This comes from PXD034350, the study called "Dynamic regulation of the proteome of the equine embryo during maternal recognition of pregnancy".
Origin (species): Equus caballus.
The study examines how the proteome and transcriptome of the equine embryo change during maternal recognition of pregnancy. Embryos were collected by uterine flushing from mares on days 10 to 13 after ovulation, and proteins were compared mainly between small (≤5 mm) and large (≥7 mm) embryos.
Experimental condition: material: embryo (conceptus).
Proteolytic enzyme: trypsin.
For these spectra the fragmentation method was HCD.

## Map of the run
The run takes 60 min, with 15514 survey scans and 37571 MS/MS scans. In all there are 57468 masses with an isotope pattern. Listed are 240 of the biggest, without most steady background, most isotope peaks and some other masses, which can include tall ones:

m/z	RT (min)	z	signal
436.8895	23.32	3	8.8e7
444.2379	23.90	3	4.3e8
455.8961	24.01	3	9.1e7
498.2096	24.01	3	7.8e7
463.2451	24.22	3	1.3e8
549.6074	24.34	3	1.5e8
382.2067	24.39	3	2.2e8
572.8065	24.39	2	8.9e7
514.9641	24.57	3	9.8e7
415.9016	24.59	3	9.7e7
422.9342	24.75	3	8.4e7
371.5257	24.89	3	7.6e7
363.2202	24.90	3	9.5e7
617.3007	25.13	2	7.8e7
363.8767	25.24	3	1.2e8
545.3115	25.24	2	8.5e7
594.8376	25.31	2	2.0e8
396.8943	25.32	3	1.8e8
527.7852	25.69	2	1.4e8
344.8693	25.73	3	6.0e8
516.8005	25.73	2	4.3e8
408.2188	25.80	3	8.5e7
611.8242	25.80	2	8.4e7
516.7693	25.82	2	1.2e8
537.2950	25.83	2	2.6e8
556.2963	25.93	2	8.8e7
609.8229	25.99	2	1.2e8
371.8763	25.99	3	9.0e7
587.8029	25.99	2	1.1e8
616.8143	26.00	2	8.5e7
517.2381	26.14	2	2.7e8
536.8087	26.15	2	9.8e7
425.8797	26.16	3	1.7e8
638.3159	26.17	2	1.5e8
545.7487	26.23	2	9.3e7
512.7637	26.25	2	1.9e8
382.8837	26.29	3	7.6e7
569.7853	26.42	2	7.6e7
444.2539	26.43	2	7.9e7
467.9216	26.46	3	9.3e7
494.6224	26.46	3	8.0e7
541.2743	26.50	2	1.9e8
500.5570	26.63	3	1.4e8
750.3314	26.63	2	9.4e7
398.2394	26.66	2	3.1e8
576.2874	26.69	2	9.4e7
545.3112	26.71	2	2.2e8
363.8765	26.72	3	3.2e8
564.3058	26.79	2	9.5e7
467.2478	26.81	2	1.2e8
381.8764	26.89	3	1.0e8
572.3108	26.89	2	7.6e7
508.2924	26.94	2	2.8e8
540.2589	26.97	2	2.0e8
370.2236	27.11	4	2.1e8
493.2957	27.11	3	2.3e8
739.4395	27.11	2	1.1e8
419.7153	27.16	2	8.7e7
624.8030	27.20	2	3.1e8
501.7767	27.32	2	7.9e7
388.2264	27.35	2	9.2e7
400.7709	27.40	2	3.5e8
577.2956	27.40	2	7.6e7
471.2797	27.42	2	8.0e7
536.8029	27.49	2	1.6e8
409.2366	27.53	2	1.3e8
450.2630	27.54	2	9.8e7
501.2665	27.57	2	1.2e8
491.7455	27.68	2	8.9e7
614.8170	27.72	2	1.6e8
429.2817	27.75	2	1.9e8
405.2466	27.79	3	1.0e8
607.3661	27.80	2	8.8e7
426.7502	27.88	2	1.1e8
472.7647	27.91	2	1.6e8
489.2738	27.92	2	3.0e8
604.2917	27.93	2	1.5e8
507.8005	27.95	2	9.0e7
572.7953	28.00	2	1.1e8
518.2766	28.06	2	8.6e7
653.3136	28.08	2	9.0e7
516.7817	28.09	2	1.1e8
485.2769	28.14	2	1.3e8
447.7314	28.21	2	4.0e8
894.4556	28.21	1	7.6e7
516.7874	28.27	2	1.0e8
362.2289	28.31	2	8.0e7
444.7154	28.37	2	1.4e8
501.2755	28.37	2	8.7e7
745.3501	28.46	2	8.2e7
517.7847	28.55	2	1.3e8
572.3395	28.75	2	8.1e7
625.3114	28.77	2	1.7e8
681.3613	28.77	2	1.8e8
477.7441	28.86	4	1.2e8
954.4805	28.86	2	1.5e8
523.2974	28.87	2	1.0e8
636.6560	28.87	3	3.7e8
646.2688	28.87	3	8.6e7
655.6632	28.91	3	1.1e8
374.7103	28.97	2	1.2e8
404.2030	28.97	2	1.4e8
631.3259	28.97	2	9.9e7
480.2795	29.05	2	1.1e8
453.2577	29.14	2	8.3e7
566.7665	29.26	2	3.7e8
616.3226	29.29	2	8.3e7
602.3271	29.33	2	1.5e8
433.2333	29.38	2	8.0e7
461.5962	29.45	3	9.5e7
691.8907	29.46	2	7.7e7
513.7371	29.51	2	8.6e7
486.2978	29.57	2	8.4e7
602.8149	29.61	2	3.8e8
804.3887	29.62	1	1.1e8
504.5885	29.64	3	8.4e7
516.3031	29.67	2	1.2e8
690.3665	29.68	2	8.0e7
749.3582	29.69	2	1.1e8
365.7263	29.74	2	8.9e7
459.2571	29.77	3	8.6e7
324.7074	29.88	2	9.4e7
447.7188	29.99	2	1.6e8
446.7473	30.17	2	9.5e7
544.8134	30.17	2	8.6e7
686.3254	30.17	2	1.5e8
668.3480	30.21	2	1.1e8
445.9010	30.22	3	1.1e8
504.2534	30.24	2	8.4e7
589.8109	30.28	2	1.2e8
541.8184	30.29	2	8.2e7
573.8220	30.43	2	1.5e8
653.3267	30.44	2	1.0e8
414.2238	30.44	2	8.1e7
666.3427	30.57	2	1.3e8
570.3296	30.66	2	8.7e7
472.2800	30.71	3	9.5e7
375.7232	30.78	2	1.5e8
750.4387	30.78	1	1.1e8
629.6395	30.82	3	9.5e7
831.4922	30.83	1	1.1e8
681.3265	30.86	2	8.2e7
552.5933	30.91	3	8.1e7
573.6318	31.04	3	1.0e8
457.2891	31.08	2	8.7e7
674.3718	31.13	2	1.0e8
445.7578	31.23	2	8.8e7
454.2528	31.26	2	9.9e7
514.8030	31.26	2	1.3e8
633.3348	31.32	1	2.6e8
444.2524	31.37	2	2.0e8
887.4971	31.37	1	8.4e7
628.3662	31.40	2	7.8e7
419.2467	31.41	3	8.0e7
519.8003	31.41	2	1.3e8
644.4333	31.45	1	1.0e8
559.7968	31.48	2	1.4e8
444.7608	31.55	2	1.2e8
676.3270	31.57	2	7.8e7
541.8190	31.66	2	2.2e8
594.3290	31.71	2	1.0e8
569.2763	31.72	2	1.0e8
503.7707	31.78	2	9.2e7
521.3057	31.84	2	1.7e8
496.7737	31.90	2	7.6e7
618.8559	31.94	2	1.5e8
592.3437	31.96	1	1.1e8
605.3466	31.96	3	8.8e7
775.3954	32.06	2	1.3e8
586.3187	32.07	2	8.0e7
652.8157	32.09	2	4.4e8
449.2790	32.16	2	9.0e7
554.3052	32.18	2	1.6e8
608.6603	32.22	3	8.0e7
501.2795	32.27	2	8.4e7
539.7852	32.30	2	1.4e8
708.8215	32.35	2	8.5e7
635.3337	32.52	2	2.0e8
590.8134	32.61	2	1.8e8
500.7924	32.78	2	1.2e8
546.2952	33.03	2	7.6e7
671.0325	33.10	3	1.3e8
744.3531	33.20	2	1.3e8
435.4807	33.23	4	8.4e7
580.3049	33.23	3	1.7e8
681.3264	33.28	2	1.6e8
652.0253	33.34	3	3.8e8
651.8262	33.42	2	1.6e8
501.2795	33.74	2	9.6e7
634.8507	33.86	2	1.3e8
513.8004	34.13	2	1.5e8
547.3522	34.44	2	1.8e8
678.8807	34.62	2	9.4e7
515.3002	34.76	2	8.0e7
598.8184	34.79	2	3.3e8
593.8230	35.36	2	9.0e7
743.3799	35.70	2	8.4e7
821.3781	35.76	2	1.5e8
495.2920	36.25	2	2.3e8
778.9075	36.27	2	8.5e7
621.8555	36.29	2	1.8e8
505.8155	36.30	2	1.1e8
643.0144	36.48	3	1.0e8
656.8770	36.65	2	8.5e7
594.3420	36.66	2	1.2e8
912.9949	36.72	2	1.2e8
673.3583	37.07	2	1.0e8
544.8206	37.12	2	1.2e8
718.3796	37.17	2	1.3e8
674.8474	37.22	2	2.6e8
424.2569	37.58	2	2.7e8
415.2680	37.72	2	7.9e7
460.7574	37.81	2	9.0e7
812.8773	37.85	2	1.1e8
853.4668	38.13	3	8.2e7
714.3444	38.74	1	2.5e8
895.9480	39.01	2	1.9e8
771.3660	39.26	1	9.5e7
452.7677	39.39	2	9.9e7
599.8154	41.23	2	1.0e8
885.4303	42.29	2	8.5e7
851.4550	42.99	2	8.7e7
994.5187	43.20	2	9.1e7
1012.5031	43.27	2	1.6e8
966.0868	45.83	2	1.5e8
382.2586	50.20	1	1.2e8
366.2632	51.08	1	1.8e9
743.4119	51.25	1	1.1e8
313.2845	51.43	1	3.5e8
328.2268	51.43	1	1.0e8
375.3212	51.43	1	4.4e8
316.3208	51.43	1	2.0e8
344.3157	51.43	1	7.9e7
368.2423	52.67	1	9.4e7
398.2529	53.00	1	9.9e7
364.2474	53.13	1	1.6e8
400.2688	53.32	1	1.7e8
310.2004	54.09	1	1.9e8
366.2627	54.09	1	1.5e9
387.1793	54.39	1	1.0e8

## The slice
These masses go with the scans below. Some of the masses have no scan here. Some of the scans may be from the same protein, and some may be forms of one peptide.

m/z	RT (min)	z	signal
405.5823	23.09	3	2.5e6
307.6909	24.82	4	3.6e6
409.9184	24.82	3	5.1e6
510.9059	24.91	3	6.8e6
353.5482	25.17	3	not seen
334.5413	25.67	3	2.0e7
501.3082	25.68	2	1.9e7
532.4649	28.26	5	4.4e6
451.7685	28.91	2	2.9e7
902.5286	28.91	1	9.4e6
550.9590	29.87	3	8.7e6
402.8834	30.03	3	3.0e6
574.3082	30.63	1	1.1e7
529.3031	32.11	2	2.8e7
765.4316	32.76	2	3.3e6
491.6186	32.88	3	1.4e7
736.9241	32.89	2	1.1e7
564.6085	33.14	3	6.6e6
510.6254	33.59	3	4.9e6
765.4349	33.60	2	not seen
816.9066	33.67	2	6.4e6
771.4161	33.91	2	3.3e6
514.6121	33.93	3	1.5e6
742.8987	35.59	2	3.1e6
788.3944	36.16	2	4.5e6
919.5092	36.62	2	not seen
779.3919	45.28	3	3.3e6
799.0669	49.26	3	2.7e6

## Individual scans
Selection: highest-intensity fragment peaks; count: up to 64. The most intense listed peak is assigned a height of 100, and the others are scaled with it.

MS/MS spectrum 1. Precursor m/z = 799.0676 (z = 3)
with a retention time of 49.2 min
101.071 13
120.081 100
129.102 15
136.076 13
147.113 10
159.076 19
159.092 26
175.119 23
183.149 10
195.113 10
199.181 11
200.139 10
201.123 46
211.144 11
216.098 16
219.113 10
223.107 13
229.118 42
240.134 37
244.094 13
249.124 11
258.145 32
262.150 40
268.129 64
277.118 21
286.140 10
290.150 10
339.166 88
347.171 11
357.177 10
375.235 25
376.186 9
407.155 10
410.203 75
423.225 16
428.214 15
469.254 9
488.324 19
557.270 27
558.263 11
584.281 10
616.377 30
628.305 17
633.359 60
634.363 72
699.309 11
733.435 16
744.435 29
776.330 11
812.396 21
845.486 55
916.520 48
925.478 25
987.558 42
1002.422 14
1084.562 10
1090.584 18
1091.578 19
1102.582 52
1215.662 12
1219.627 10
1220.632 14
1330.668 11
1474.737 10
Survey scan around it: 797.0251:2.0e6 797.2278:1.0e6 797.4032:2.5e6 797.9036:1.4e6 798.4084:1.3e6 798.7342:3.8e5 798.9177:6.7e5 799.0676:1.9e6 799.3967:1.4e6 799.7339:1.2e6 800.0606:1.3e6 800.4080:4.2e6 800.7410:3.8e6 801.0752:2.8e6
First choice: E(cam)VAAFAQFGSDLDAATQQLLSR
Probability: 65%
Close rivals: nothing close
What each peak is: 120.081 [imm F], 339.166 [b3-H2O+], 410.203 [b4-H2O+], 268.129 [b2-H2O+], 845.486 [y7+], 1102.582 [y10+], 916.520 [y8+], 201.123 [LS internal], 229.118 [DL internal], 987.558 [y9+], 262.150 [y2+], 258.145 [a2+], 616.377 [y5+], 744.435 [y6+], 557.270 [b5-H2O+], 375.235 [y3+], 175.119 [y1+], 159.076 [a1+], 488.324 [y4+], 628.305 [b6-H2O+], 428.214 [b4+], 101.071 [imm Q], 1215.662 [y11+], 347.171 [FAQ internal], 290.150 [AAF internal], 1474.737 [y14+], 219.113 [AF internal], 357.177 [b3+], 407.155 [FGSD internal], 286.140 [b2+]

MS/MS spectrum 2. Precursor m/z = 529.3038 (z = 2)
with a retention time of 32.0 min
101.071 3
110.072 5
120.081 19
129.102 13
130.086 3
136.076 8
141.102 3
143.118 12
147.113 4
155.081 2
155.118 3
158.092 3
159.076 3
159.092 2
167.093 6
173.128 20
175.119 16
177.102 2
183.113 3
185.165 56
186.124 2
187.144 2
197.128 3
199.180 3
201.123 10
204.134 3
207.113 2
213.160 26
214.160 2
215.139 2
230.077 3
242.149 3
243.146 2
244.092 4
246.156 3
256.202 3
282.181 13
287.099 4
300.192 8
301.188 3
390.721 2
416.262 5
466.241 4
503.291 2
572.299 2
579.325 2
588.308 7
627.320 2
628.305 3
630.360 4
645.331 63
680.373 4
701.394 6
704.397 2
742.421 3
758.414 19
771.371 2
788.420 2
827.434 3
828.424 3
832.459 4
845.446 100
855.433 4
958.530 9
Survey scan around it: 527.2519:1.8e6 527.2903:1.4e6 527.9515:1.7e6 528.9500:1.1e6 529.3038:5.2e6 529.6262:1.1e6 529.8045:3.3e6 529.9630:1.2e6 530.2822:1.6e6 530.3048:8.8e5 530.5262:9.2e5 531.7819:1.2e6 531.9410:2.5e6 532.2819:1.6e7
First choice: VLSIGD(cam)GIAR
Probability: 75%
Close rivals: nothing close
What each peak is: 845.446 [y8+], 645.331 [y6+], 185.165 [a2+], 213.160 [b2+], 173.128 [LS-CO internal], 758.414 [y7+], 175.119 [y1+], 282.181 [b3-H2O+], 201.123 [LS internal], 958.530 [y9+], 300.192 [b3+], 588.308 [y5+], 416.262 [y4+], 287.099 [GD(cam)G internal], 628.305 [y6-NH3+], 230.077 [GD(cam) internal], 246.156 [y2+], 828.424 [y8-NH3+], 158.092 [y1-NH3+], 242.149 [GIA internal], 827.434 [y8-H2O+], 183.113 [LS-H2O internal], 627.320 [y6-H2O+]

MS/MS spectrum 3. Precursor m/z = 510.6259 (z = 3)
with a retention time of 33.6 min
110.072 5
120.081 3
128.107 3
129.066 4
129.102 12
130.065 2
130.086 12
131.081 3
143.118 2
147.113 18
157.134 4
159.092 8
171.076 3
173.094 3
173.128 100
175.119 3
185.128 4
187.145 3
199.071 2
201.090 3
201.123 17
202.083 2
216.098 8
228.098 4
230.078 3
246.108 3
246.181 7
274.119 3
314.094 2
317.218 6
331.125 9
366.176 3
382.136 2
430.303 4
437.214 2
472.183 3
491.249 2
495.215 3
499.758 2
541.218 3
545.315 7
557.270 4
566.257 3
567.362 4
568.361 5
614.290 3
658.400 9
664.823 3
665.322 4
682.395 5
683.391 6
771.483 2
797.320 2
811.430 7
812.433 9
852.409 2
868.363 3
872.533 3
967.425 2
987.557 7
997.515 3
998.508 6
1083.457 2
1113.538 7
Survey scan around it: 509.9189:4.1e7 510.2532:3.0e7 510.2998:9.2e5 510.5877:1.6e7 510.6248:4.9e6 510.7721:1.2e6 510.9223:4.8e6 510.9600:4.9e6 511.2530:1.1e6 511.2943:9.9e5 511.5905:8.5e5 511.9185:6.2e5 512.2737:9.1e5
First choice: (cam)-TSIAIDTIINQKR
Probability: 40%
Close rivals: nothing close
What each peak is: 658.400 [y5+], 545.315 [y4+], 987.557 [y8+], 228.098 [b2-H2O+], 131.081 [a1+], 872.533 [y7+], 175.119 [y1+], 246.108 [b2+], 771.483 [y6+]

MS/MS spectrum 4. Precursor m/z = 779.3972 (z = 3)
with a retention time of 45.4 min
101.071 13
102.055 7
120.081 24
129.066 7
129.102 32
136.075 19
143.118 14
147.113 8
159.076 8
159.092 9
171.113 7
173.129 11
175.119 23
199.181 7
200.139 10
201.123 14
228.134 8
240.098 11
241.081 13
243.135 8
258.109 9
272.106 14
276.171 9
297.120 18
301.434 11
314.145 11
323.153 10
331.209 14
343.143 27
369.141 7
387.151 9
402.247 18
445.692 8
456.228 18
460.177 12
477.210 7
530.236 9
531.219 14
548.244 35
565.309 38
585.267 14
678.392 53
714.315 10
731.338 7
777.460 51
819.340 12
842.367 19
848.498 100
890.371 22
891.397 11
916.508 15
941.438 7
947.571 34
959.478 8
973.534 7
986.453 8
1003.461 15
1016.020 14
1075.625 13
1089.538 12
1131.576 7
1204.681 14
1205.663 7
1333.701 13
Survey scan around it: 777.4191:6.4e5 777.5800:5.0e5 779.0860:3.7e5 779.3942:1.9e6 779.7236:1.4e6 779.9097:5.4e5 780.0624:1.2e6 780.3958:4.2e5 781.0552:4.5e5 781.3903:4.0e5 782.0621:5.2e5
First choice: no confident match

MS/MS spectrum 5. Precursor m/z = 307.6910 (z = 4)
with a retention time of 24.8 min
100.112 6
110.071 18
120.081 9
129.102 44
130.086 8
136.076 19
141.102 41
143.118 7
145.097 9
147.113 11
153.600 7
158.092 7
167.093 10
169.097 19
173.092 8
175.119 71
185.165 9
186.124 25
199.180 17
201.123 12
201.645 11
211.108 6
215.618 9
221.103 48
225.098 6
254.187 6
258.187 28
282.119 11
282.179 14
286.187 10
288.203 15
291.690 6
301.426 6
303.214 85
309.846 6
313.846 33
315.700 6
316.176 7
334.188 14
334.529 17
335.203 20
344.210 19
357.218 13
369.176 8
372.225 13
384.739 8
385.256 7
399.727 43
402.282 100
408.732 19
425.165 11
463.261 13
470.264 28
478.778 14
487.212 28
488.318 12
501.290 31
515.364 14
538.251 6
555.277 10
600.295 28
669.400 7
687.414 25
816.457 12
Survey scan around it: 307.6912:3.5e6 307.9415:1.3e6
First choice: LIK(cam)EGDIVKR
Probability: 45%
Close rivals: (cam)-LIKEGDIVKR, probability 45%
The site of the modification is ambiguous.
What each peak is under the best match: 402.282 [y3+], 303.214 [y2+], 175.119 [y1+], 399.727 [y7-H2O++], 501.290 [y8++], 258.187 [y4++], 487.212 [K(cam)EGD internal], 687.414 [y6+], 335.203 [y6-H2O++], 408.732 [y7++], 344.210 [y6++], 199.180 [a2+], 334.529 [y8+++], 515.364 [y4+], 372.225 [y9+++], 816.457 [y7+], 201.645 [y3++], 286.187 [y2-NH3+], 385.256 [y3-NH3+], 158.092 [y1-NH3+], 669.400 [y6-H2O+], 315.700 [y5++]

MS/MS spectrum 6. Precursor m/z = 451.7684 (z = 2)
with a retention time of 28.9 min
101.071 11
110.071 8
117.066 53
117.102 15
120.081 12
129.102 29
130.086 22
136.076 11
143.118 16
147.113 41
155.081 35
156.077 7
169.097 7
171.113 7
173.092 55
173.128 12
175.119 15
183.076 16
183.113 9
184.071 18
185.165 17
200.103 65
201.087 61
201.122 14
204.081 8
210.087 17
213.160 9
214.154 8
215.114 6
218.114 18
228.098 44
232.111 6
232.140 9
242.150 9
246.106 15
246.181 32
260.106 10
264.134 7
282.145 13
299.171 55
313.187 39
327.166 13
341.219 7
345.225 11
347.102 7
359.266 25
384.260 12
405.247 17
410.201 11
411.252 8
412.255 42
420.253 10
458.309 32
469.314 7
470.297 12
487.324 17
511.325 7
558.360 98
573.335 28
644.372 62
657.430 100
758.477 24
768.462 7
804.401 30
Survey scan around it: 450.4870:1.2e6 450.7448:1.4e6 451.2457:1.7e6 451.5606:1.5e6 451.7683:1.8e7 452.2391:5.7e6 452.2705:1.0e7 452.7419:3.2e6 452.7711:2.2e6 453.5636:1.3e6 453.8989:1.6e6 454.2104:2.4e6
First choice: (cam)-STVAQLVK
Probability: 85%
Close rivals: nothing close
What each peak is: 657.430 [y6+], 558.360 [y5+], 299.171 [VAQ internal], 117.066 [a1+], 228.098 [b2-H2O+], 412.255 [VAQL internal], 147.113 [y1+], 313.187 [AQL internal], 246.181 [y2+], 129.102 [y1-H2O+], 359.266 [y3+], 758.477 [y7+], 130.086 [y1-NH3+], 218.114 [a2+], 487.324 [y4+], 246.106 [b2+], 327.166 [b3-H2O+], 470.297 [y4-NH3+], 101.071 [imm Q], 469.314 [y4-H2O+], 341.219 [QLV internal]

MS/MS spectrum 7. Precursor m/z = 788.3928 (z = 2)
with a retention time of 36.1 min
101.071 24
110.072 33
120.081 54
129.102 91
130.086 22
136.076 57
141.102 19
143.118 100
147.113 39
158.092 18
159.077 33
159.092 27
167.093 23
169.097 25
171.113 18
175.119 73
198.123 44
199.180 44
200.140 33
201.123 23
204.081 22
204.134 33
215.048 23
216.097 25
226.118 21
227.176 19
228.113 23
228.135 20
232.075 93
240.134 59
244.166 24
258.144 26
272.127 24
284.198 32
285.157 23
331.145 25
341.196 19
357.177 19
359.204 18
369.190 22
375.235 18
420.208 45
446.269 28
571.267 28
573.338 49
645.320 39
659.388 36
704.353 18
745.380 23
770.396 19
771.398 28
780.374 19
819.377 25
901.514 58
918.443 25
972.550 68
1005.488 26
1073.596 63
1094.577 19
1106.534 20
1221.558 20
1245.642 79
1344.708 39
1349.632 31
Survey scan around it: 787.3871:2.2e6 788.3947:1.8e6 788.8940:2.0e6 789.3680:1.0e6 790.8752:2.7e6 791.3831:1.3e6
First choice: ILGADTSVDLEETGR
Probability: 99%
Close rivals: nothing close
What each peak is: 175.119 [y1+], 199.180 [a2+], 284.198 [b3+], 1349.632 [y13+], 1005.488 [y9+], 918.443 [y8+], 819.377 [y7+], 1221.558 [y11+], 1106.534 [y10+], 227.176 [b2+], 704.353 [y6+], 158.092 [y1-NH3+]

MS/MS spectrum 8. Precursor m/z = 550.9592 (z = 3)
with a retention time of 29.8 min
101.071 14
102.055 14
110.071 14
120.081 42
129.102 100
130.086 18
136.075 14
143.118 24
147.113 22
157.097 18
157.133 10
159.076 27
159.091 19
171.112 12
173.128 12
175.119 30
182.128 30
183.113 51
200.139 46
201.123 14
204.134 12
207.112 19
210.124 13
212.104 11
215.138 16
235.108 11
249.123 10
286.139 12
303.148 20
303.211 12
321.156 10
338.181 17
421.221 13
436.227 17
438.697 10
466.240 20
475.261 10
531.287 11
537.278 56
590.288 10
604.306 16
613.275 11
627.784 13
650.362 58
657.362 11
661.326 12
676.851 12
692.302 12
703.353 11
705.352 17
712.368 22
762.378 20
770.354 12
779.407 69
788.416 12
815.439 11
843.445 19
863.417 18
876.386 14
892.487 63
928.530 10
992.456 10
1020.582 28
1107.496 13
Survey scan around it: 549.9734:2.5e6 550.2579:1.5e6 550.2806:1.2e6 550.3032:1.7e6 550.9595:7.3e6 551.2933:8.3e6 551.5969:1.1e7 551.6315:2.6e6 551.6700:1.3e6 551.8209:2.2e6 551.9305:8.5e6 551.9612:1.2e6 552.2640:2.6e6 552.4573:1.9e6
First choice: unknown

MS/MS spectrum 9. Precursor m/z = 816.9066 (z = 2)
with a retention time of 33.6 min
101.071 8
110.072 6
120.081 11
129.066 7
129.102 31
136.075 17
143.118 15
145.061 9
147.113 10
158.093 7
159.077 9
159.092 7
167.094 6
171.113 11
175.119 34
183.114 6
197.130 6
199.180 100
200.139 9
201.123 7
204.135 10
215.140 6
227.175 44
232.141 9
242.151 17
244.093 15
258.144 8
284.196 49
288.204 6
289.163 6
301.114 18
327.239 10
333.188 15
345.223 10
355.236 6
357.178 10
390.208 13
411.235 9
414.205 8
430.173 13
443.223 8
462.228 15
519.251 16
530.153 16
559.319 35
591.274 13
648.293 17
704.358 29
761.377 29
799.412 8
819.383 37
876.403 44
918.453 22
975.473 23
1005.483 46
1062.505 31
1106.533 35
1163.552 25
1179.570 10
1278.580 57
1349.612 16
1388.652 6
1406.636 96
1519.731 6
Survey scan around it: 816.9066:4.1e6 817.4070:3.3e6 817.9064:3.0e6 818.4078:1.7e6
First choice: ILGAD(cam)TSVDLEETGR
Probability: 30%
Close rivals: ILGADTSVDLEE(cam)TGR, probability 15%; ILGADTSVD(cam)LEETGR, probability 15%; ILGADTSVDLE(cam)ETGR, probability 10%
The site of the modification is ambiguous.
What each peak is under the best match: 199.180 [a2+], 1406.636 [y13+], 1278.580 [y11+], 284.196 [b3+], 1005.483 [y9+], 227.175 [b2+], 819.383 [y7+], 1106.533 [y10+], 175.119 [y1+], 704.358 [y6+], 918.453 [y8+], 301.114 [GAD(cam) internal], 242.151 [LGA internal], 1349.612 [y12+], 333.188 [y3+], 462.228 [y4+], 244.093 [AD(cam) internal], 143.118 [LG-CO internal], 591.274 [y5+], 171.113 [LG internal], 327.239 [a4+], 232.141 [y2+], 159.077 [TG internal], 101.071 [GA-CO internal], 158.093 [y1-NH3+], 129.066 [GA internal], 1519.731 [y14+], 355.236 [b4+]

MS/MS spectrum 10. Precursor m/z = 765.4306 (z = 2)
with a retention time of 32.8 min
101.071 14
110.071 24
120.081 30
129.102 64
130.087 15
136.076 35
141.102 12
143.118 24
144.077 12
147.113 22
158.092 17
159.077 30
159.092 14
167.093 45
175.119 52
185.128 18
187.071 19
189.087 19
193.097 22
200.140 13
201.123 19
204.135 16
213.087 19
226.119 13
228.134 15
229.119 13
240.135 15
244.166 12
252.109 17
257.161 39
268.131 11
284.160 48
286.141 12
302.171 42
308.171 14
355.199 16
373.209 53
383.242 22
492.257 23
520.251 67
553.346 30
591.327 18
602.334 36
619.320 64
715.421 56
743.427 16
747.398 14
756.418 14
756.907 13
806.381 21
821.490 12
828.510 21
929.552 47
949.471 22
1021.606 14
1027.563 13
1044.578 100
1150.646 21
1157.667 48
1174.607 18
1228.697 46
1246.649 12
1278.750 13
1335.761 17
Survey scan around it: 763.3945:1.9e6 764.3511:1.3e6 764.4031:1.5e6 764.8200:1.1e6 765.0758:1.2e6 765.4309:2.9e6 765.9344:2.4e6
First choice: TSIAIDTIINQK(cam)R
Probability: 70%
Close rivals: nothing close
What each peak is: 1044.578 [y8+], 715.421 [y5+], 373.209 [b4+], 175.119 [y1+], 1157.667 [y9+], 284.160 [b3-H2O+], 929.552 [y7+], 1228.697 [y10+], 302.171 [b3+], 602.334 [y4+], 828.510 [y6+], 189.087 [b2+], 158.092 [y1-NH3+], 355.199 [b4-H2O+], 101.071 [imm Q], 1027.563 [y8-NH3+]

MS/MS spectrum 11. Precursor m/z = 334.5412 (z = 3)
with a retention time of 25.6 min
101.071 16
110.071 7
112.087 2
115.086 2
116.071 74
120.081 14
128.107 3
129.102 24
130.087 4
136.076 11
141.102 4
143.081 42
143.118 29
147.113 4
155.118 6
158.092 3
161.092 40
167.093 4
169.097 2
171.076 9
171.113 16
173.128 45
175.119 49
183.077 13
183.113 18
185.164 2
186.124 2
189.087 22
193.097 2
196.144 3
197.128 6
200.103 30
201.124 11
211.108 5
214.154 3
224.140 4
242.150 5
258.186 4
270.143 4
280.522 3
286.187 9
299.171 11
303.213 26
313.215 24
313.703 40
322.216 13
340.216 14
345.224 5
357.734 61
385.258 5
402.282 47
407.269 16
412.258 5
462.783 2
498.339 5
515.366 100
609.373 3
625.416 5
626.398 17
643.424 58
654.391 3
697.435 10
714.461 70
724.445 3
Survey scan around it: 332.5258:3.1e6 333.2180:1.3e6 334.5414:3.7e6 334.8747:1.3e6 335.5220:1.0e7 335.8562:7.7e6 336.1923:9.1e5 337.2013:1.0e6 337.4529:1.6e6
First choice: STVAQLVKR
Probability: 99%
Close rivals: nothing close
What each peak is: 515.366 [y4+], 714.461 [y6+], 357.734 [y6++], 643.424 [y5+], 175.119 [y1+], 402.282 [y3+], 173.128 [TV-CO internal], 161.092 [a2+], 313.703 [y5-NH3++], 200.103 [AQ internal], 143.118 [VA-CO internal], 303.213 [y2+], 189.087 [b2+], 183.113 [TV-H2O internal], 626.398 [y5-NH3+], 101.071 [imm Q], 407.269 [y7++], 171.113 [VA internal], 322.216 [y5++], 201.124 [TV internal], 299.171 [VAQ internal], 697.435 [y6-NH3+], 171.076 [b2-H2O+], 286.187 [y2-NH3+], 385.258 [y3-NH3+], 242.150 [QL internal], 412.258 [VAQL internal], 498.339 [y4-NH3+], 258.186 [y4++], 270.143 [b3-H2O+], 214.154 [QL-CO internal], 158.092 [y1-NH3+], 112.087 [imm R-NH3]

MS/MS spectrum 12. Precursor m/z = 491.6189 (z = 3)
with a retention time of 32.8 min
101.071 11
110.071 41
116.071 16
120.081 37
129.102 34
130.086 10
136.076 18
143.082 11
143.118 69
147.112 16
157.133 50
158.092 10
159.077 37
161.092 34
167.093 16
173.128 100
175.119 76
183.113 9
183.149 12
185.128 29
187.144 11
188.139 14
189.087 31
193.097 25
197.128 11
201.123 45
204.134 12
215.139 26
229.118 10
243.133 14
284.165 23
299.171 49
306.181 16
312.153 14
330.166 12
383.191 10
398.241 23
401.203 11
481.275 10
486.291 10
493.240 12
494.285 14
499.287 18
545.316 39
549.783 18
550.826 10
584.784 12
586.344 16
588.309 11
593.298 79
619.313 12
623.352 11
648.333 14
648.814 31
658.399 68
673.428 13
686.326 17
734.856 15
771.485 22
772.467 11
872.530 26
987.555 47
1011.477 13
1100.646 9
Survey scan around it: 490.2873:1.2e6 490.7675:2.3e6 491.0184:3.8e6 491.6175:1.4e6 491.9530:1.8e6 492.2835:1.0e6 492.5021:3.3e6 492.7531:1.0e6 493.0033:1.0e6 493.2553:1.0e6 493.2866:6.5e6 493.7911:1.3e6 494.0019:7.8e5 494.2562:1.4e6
First choice: TSIAIDTIINQKR
Probability: 99%
Close rivals: nothing close
What each peak is: 175.119 [y1+], 658.399 [y5+], 987.555 [y8+], 545.316 [y4+], 161.092 [a2+], 189.087 [b2+], 872.530 [y7+], 284.165 [b3-H2O+], 771.485 [y6+], 586.344 [y10++], 494.285 [y8++], 312.153 [IDT-H2O internal], 330.166 [IDT internal], 401.203 [AIDT internal], 101.071 [imm Q], 486.291 [b5+], 550.826 [y9++], 158.092 [y1-NH3+], 1100.646 [y9+]

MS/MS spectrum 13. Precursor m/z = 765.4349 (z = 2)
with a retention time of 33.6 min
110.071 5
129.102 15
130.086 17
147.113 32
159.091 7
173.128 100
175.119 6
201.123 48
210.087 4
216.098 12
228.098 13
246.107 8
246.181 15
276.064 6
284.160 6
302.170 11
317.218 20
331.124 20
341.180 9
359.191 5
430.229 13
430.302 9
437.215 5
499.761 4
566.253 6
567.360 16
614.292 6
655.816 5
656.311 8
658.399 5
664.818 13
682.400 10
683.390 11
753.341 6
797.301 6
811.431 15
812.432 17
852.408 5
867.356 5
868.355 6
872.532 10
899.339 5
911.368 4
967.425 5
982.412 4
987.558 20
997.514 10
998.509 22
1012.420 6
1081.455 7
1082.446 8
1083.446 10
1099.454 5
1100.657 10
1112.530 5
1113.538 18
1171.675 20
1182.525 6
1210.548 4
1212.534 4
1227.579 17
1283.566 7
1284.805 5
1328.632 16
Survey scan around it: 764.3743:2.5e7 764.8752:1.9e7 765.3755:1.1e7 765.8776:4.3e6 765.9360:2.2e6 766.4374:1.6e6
Compared with scan 12, this peptide measures about 57.02 Da heavier. Recurring here: that scan's y1+, y5+, y7+ and y8+. Moved by the same mass: scan 12's b2+ to 246.107.
First choice: (cam)-TSIAIDTIINQKR
Probability: 70%
Close rivals: nothing close
What each peak is: 1171.675 [y10+], 987.558 [y8+], 430.229 [b4+], 228.098 [b2-H2O+], 872.532 [y7+], 341.180 [b3-H2O+], 246.107 [b2+], 175.119 [y1+], 658.399 [y5+], 359.191 [b3+]

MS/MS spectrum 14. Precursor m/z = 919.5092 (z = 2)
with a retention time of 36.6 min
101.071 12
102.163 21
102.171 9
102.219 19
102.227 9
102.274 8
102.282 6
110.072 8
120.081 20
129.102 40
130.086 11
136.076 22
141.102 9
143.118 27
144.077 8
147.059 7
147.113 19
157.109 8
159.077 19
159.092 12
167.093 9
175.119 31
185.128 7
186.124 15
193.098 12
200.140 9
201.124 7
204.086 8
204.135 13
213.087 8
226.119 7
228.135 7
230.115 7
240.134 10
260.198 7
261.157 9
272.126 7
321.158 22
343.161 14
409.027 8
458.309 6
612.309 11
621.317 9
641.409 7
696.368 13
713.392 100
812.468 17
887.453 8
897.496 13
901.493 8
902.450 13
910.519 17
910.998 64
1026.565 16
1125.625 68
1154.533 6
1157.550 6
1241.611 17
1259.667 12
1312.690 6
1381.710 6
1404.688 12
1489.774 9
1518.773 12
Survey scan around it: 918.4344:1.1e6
First choice: RTGAIVDVPVGEE(cam)LLGR
Probability: 20%
Close rivals: RTGAIVDVPVGE(cam)ELLGR, probability 20%
The site of the modification is ambiguous.
What each peak is under the best match: 713.392 [b7+], 1125.625 [y10+], 910.998 [prec-NH3++], 175.119 [y1+], 812.468 [b8+], 1026.565 [y9+], 696.368 [b7-NH3+], 612.309 [y11-NH3++], 157.109 [y1-H2O+], 230.115 [TGA internal], 458.309 [y4+]

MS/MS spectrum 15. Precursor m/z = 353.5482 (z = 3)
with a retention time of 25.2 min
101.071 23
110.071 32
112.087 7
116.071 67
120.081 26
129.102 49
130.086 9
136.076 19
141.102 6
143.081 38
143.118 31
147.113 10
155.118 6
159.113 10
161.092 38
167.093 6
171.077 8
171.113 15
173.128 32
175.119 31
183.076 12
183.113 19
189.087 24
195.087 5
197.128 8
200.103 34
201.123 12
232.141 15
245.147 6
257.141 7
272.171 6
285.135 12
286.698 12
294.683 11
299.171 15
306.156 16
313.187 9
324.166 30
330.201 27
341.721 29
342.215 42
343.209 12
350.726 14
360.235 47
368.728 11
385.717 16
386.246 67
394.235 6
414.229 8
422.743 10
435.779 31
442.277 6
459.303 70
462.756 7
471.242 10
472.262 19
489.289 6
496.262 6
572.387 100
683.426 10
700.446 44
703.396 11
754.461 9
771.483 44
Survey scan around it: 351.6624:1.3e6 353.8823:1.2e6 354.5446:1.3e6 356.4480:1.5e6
Compared with scan 11, this peptide measures about 57.02 Da heavier. Recurring here: that scan's b2+ and y1+. Shifted by that mass, divided by the ion's charge: scan 11's y2+ to 360.235, y3+ to 459.303, y4+ to 572.387, y4++ to 286.698, y5+ to 700.446.
First choice: STVAQLVK(cam)R
Probability: 75%
Close rivals: nothing close
What each peak is: 572.387 [y4+], 459.303 [y3+], 386.246 [y6++], 360.235 [y2+], 700.446 [y5+], 771.483 [y6+], 342.215 [y5-NH3++], 161.092 [a2+], 200.103 [AQ internal], 173.128 [TV-CO internal], 143.118 [VA-CO internal], 175.119 [y1+], 435.779 [y7++], 189.087 [b2+], 101.071 [imm Q], 183.113 [TV-H2O internal], 299.171 [VAQ internal], 171.113 [VA internal], 350.726 [y5++], 201.123 [TV internal], 286.698 [y4++], 343.209 [y2-NH3+], 683.426 [y5-NH3+], 313.187 [AQL internal], 754.461 [y6-NH3+], 171.077 [b2-H2O+], 112.087 [imm R-NH3], 442.277 [y3-NH3+]

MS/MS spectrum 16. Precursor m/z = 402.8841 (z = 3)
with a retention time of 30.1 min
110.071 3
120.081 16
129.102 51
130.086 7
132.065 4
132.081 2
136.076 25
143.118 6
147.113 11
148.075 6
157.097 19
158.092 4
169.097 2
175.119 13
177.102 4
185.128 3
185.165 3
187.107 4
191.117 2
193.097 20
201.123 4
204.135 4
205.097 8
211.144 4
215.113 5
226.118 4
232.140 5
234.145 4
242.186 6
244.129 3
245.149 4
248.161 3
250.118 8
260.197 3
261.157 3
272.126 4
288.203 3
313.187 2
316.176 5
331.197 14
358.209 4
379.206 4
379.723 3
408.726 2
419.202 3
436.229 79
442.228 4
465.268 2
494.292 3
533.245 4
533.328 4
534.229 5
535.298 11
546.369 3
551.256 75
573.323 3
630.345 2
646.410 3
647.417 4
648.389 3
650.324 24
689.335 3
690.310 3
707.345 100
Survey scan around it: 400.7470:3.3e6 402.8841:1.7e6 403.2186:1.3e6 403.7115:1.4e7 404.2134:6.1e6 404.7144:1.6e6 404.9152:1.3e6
First choice: (cam)-GYLDKLEPSK
Probability: 75%
Close rivals: nothing close
What each peak is: 129.102 [y1-H2O+], 136.076 [imm Y], 157.097 [y3-H2O++], 331.197 [y3+], 147.113 [y1+], 250.118 [a2+], 130.086 [y1-NH3+], 234.145 [y2+], 442.228 [y4-H2O+], 573.323 [y5+], 313.187 [y3-H2O+], 465.268 [y8++], 408.726 [y7++]

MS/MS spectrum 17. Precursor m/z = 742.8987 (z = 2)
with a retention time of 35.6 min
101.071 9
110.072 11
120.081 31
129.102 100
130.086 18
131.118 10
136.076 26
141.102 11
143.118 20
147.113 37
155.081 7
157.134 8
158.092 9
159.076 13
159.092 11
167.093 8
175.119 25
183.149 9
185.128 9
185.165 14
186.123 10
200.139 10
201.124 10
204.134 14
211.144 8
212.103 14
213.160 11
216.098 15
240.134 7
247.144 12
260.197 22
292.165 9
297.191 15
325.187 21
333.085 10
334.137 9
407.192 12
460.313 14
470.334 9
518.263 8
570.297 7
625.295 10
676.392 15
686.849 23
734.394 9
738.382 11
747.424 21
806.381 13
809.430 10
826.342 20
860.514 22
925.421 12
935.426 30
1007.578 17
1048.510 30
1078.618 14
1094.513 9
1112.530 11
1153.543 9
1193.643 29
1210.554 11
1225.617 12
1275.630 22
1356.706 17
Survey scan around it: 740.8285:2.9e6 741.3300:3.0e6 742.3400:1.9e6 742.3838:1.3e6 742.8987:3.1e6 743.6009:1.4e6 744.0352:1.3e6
First choice: KYDAFLASESLIK
Probability: 90%
Close rivals: nothing close
What each peak is: 129.102 [y1-H2O+], 147.113 [y1+], 120.081 [imm F], 1193.643 [y11+], 136.076 [imm Y], 260.197 [y2+], 860.514 [y8+], 747.424 [y7+], 130.086 [y1-NH3+], 1356.706 [y12+], 1007.578 [y9+], 676.392 [y6+], 460.313 [y4+], 1078.618 [y10+], 1225.617 [b11+], 407.192 [b3+], 1112.530 [b10+], 738.382 [b6+], 625.295 [b5+], 734.394 [prec-NH3++], 1094.513 [b10-H2O+], 334.137 [DAF internal], 292.165 [b2+]

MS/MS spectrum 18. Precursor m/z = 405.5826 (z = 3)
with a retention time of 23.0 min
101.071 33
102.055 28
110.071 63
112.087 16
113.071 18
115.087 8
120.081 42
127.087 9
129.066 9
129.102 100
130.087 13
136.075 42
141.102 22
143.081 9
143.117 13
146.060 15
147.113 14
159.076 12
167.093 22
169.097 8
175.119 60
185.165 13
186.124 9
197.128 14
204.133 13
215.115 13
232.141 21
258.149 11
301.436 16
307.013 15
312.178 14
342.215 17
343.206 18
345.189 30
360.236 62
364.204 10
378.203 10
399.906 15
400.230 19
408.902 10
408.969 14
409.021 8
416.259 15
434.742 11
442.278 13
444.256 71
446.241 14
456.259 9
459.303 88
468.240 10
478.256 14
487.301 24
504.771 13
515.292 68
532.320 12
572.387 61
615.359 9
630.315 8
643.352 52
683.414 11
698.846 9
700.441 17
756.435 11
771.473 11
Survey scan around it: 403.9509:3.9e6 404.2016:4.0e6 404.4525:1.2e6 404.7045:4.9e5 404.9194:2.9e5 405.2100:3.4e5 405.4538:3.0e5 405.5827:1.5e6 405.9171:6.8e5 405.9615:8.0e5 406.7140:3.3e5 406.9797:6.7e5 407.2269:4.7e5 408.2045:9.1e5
First choice: RSTVAQLVK(cam)R
Probability: 70%
Close rivals: nothing close
What each peak is: 459.303 [y3+], 444.256 [b4+], 515.292 [b5+], 360.236 [y2+], 572.387 [y4+], 175.119 [y1+], 643.352 [b6+], 101.071 [imm Q], 345.189 [b3+], 487.301 [a5+], 343.206 [y2-NH3+], 700.441 [y5+], 342.215 [y5-NH3++], 112.087 [imm R-NH3], 416.259 [a4+], 399.906 [prec-NH3+++], 442.278 [y3-NH3+], 756.435 [b7+], 258.149 [b5++], 683.414 [y5-NH3+], 771.473 [y6+], 615.359 [a6+]

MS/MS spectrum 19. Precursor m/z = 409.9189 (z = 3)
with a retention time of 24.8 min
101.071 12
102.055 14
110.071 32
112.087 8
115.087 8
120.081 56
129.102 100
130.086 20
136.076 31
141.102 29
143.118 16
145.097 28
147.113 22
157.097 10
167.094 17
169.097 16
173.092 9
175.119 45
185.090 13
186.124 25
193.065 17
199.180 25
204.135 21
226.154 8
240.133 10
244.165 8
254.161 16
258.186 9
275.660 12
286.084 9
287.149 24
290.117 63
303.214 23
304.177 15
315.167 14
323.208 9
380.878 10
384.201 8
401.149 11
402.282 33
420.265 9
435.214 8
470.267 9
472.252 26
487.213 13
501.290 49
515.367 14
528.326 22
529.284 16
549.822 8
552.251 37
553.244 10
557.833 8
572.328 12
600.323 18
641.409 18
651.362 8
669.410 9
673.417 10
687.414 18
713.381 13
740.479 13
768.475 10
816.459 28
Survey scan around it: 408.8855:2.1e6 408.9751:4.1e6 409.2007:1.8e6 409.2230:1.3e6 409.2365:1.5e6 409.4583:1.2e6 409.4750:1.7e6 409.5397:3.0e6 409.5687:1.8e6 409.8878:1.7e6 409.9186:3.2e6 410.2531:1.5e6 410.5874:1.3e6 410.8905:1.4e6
First choice: LIK(cam)EGDIVKR
Probability: 70%
Close rivals: nothing close
What each peak is: 501.290 [y8++], 175.119 [y1+], 402.282 [y3+], 816.459 [y7+], 199.180 [a2+], 303.214 [y2+], 687.414 [y6+], 515.367 [y4+], 102.055 [imm E], 487.213 [K(cam)EGD internal], 713.381 [b6+], 258.186 [y4++], 669.410 [y6-H2O+], 112.087 [imm R-NH3], 557.833 [y9++]

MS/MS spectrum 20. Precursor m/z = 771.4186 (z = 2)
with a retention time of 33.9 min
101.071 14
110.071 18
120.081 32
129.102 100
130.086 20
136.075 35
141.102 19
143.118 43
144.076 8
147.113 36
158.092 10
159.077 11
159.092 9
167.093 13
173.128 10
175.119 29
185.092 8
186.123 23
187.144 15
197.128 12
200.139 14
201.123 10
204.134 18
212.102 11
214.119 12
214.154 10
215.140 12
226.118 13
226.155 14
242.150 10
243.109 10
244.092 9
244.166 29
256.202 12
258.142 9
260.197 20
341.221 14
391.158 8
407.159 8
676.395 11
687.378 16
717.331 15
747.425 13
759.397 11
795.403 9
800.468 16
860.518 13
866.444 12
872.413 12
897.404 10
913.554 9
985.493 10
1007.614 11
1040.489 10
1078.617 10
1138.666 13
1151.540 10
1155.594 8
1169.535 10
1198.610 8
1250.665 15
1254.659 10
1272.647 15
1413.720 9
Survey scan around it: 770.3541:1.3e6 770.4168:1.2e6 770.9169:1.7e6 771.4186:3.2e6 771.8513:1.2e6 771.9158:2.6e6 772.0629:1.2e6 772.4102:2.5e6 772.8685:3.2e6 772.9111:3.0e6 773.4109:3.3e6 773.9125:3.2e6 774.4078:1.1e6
Against scan 17, the neutral mass is about 57.04 Da heavier. Recurring here: scan 17's y1+, y2+, y6+, y7+, y8+ and y10+. Shifted by that mass: that scan's b6+ to 795.403, y11+ to 1250.665, y12+ to 1413.720.
First choice: KYD(cam)AFLASESLIK
Probability: 90%
Close rivals: nothing close
What each peak is: 129.102 [y1-H2O+], 147.113 [y1+], 136.075 [imm Y], 120.081 [imm F], 130.086 [y1-NH3+], 260.197 [y2+], 1250.665 [y11+], 747.425 [y7+], 860.518 [y8+], 866.444 [b7+], 676.395 [y6+], 1078.617 [y10+], 1169.535 [b10+], 1151.540 [b10-H2O+], 795.403 [b6+], 1413.720 [y12+], 407.159 [YD(cam)A internal], 391.158 [D(cam)AF internal]

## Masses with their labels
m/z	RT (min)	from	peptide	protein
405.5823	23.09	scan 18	RSTVAQLVK(cam)R (uncertain)	ATP5F1A, if the peptide is right
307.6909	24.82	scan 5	LIK(cam)EGDIVKR (site uncertain)	ATP5F1A
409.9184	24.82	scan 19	LIK(cam)EGDIVKR (uncertain)	ATP5F1A, if the peptide is right
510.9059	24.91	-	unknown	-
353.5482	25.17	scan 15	STVAQLVK(cam)R (uncertain)	ATP5F1A, if the peptide is right
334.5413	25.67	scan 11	STVAQLVKR	ATP5F1A
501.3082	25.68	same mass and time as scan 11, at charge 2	STVAQLVKR	ATP5F1A
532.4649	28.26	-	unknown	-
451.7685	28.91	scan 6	(cam)-STVAQLVK	ATP5F1A
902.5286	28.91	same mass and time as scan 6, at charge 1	(cam)-STVAQLVK	ATP5F1A
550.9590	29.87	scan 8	unknown	-
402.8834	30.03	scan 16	(cam)-GYLDKLEPSK (uncertain)	ATP5F1A, if the peptide is right
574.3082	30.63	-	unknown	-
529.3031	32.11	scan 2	VLSIGD(cam)GIAR (uncertain)	ATP5F1A, if the peptide is right
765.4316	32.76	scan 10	TSIAIDTIINQK(cam)R (uncertain)	ATP5F1A, if the peptide is right
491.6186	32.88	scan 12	TSIAIDTIINQKR	ATP5F1A
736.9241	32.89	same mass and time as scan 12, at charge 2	TSIAIDTIINQKR	ATP5F1A
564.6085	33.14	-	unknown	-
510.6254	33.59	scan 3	(cam)-TSIAIDTIINQKR (only a guess)	ATP5F1A, if the peptide is right
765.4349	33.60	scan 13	(cam)-TSIAIDTIINQKR (uncertain)	ATP5F1A, if the peptide is right
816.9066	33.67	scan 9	ILGAD(cam)TSVDLEETGR (only a guess)	ATP5F1A, if the peptide is right
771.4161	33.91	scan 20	KYD(cam)AFLASESLIK	RPL10A
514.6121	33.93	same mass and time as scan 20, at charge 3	KYD(cam)AFLASESLIK	RPL10A
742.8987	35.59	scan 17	KYDAFLASESLIK	RPL10A
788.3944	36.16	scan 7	ILGADTSVDLEETGR	ATP5F1A
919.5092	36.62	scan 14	RTGAIVDVPVGEE(cam)LLGR (only a guess)	ATP5F1A, if the peptide is right
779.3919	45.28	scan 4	unknown	-
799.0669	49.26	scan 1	E(cam)VAAFAQFGSDLDAATQQLLSR (uncertain)	ATP5F1A, if the peptide is right

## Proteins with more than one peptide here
- Scans 5, 6, 7, 11 and 12: 5 peptides of ATP synthase subunit alpha (ATP5F1A, F6XUJ2). These scans cover residues 59-73, 124-133, 219-231 and 254-262 of its 553 residues. Scans 1, 2, 3, 9, 10, 13, 14, 15, 16, 18 and 19 may belong here too.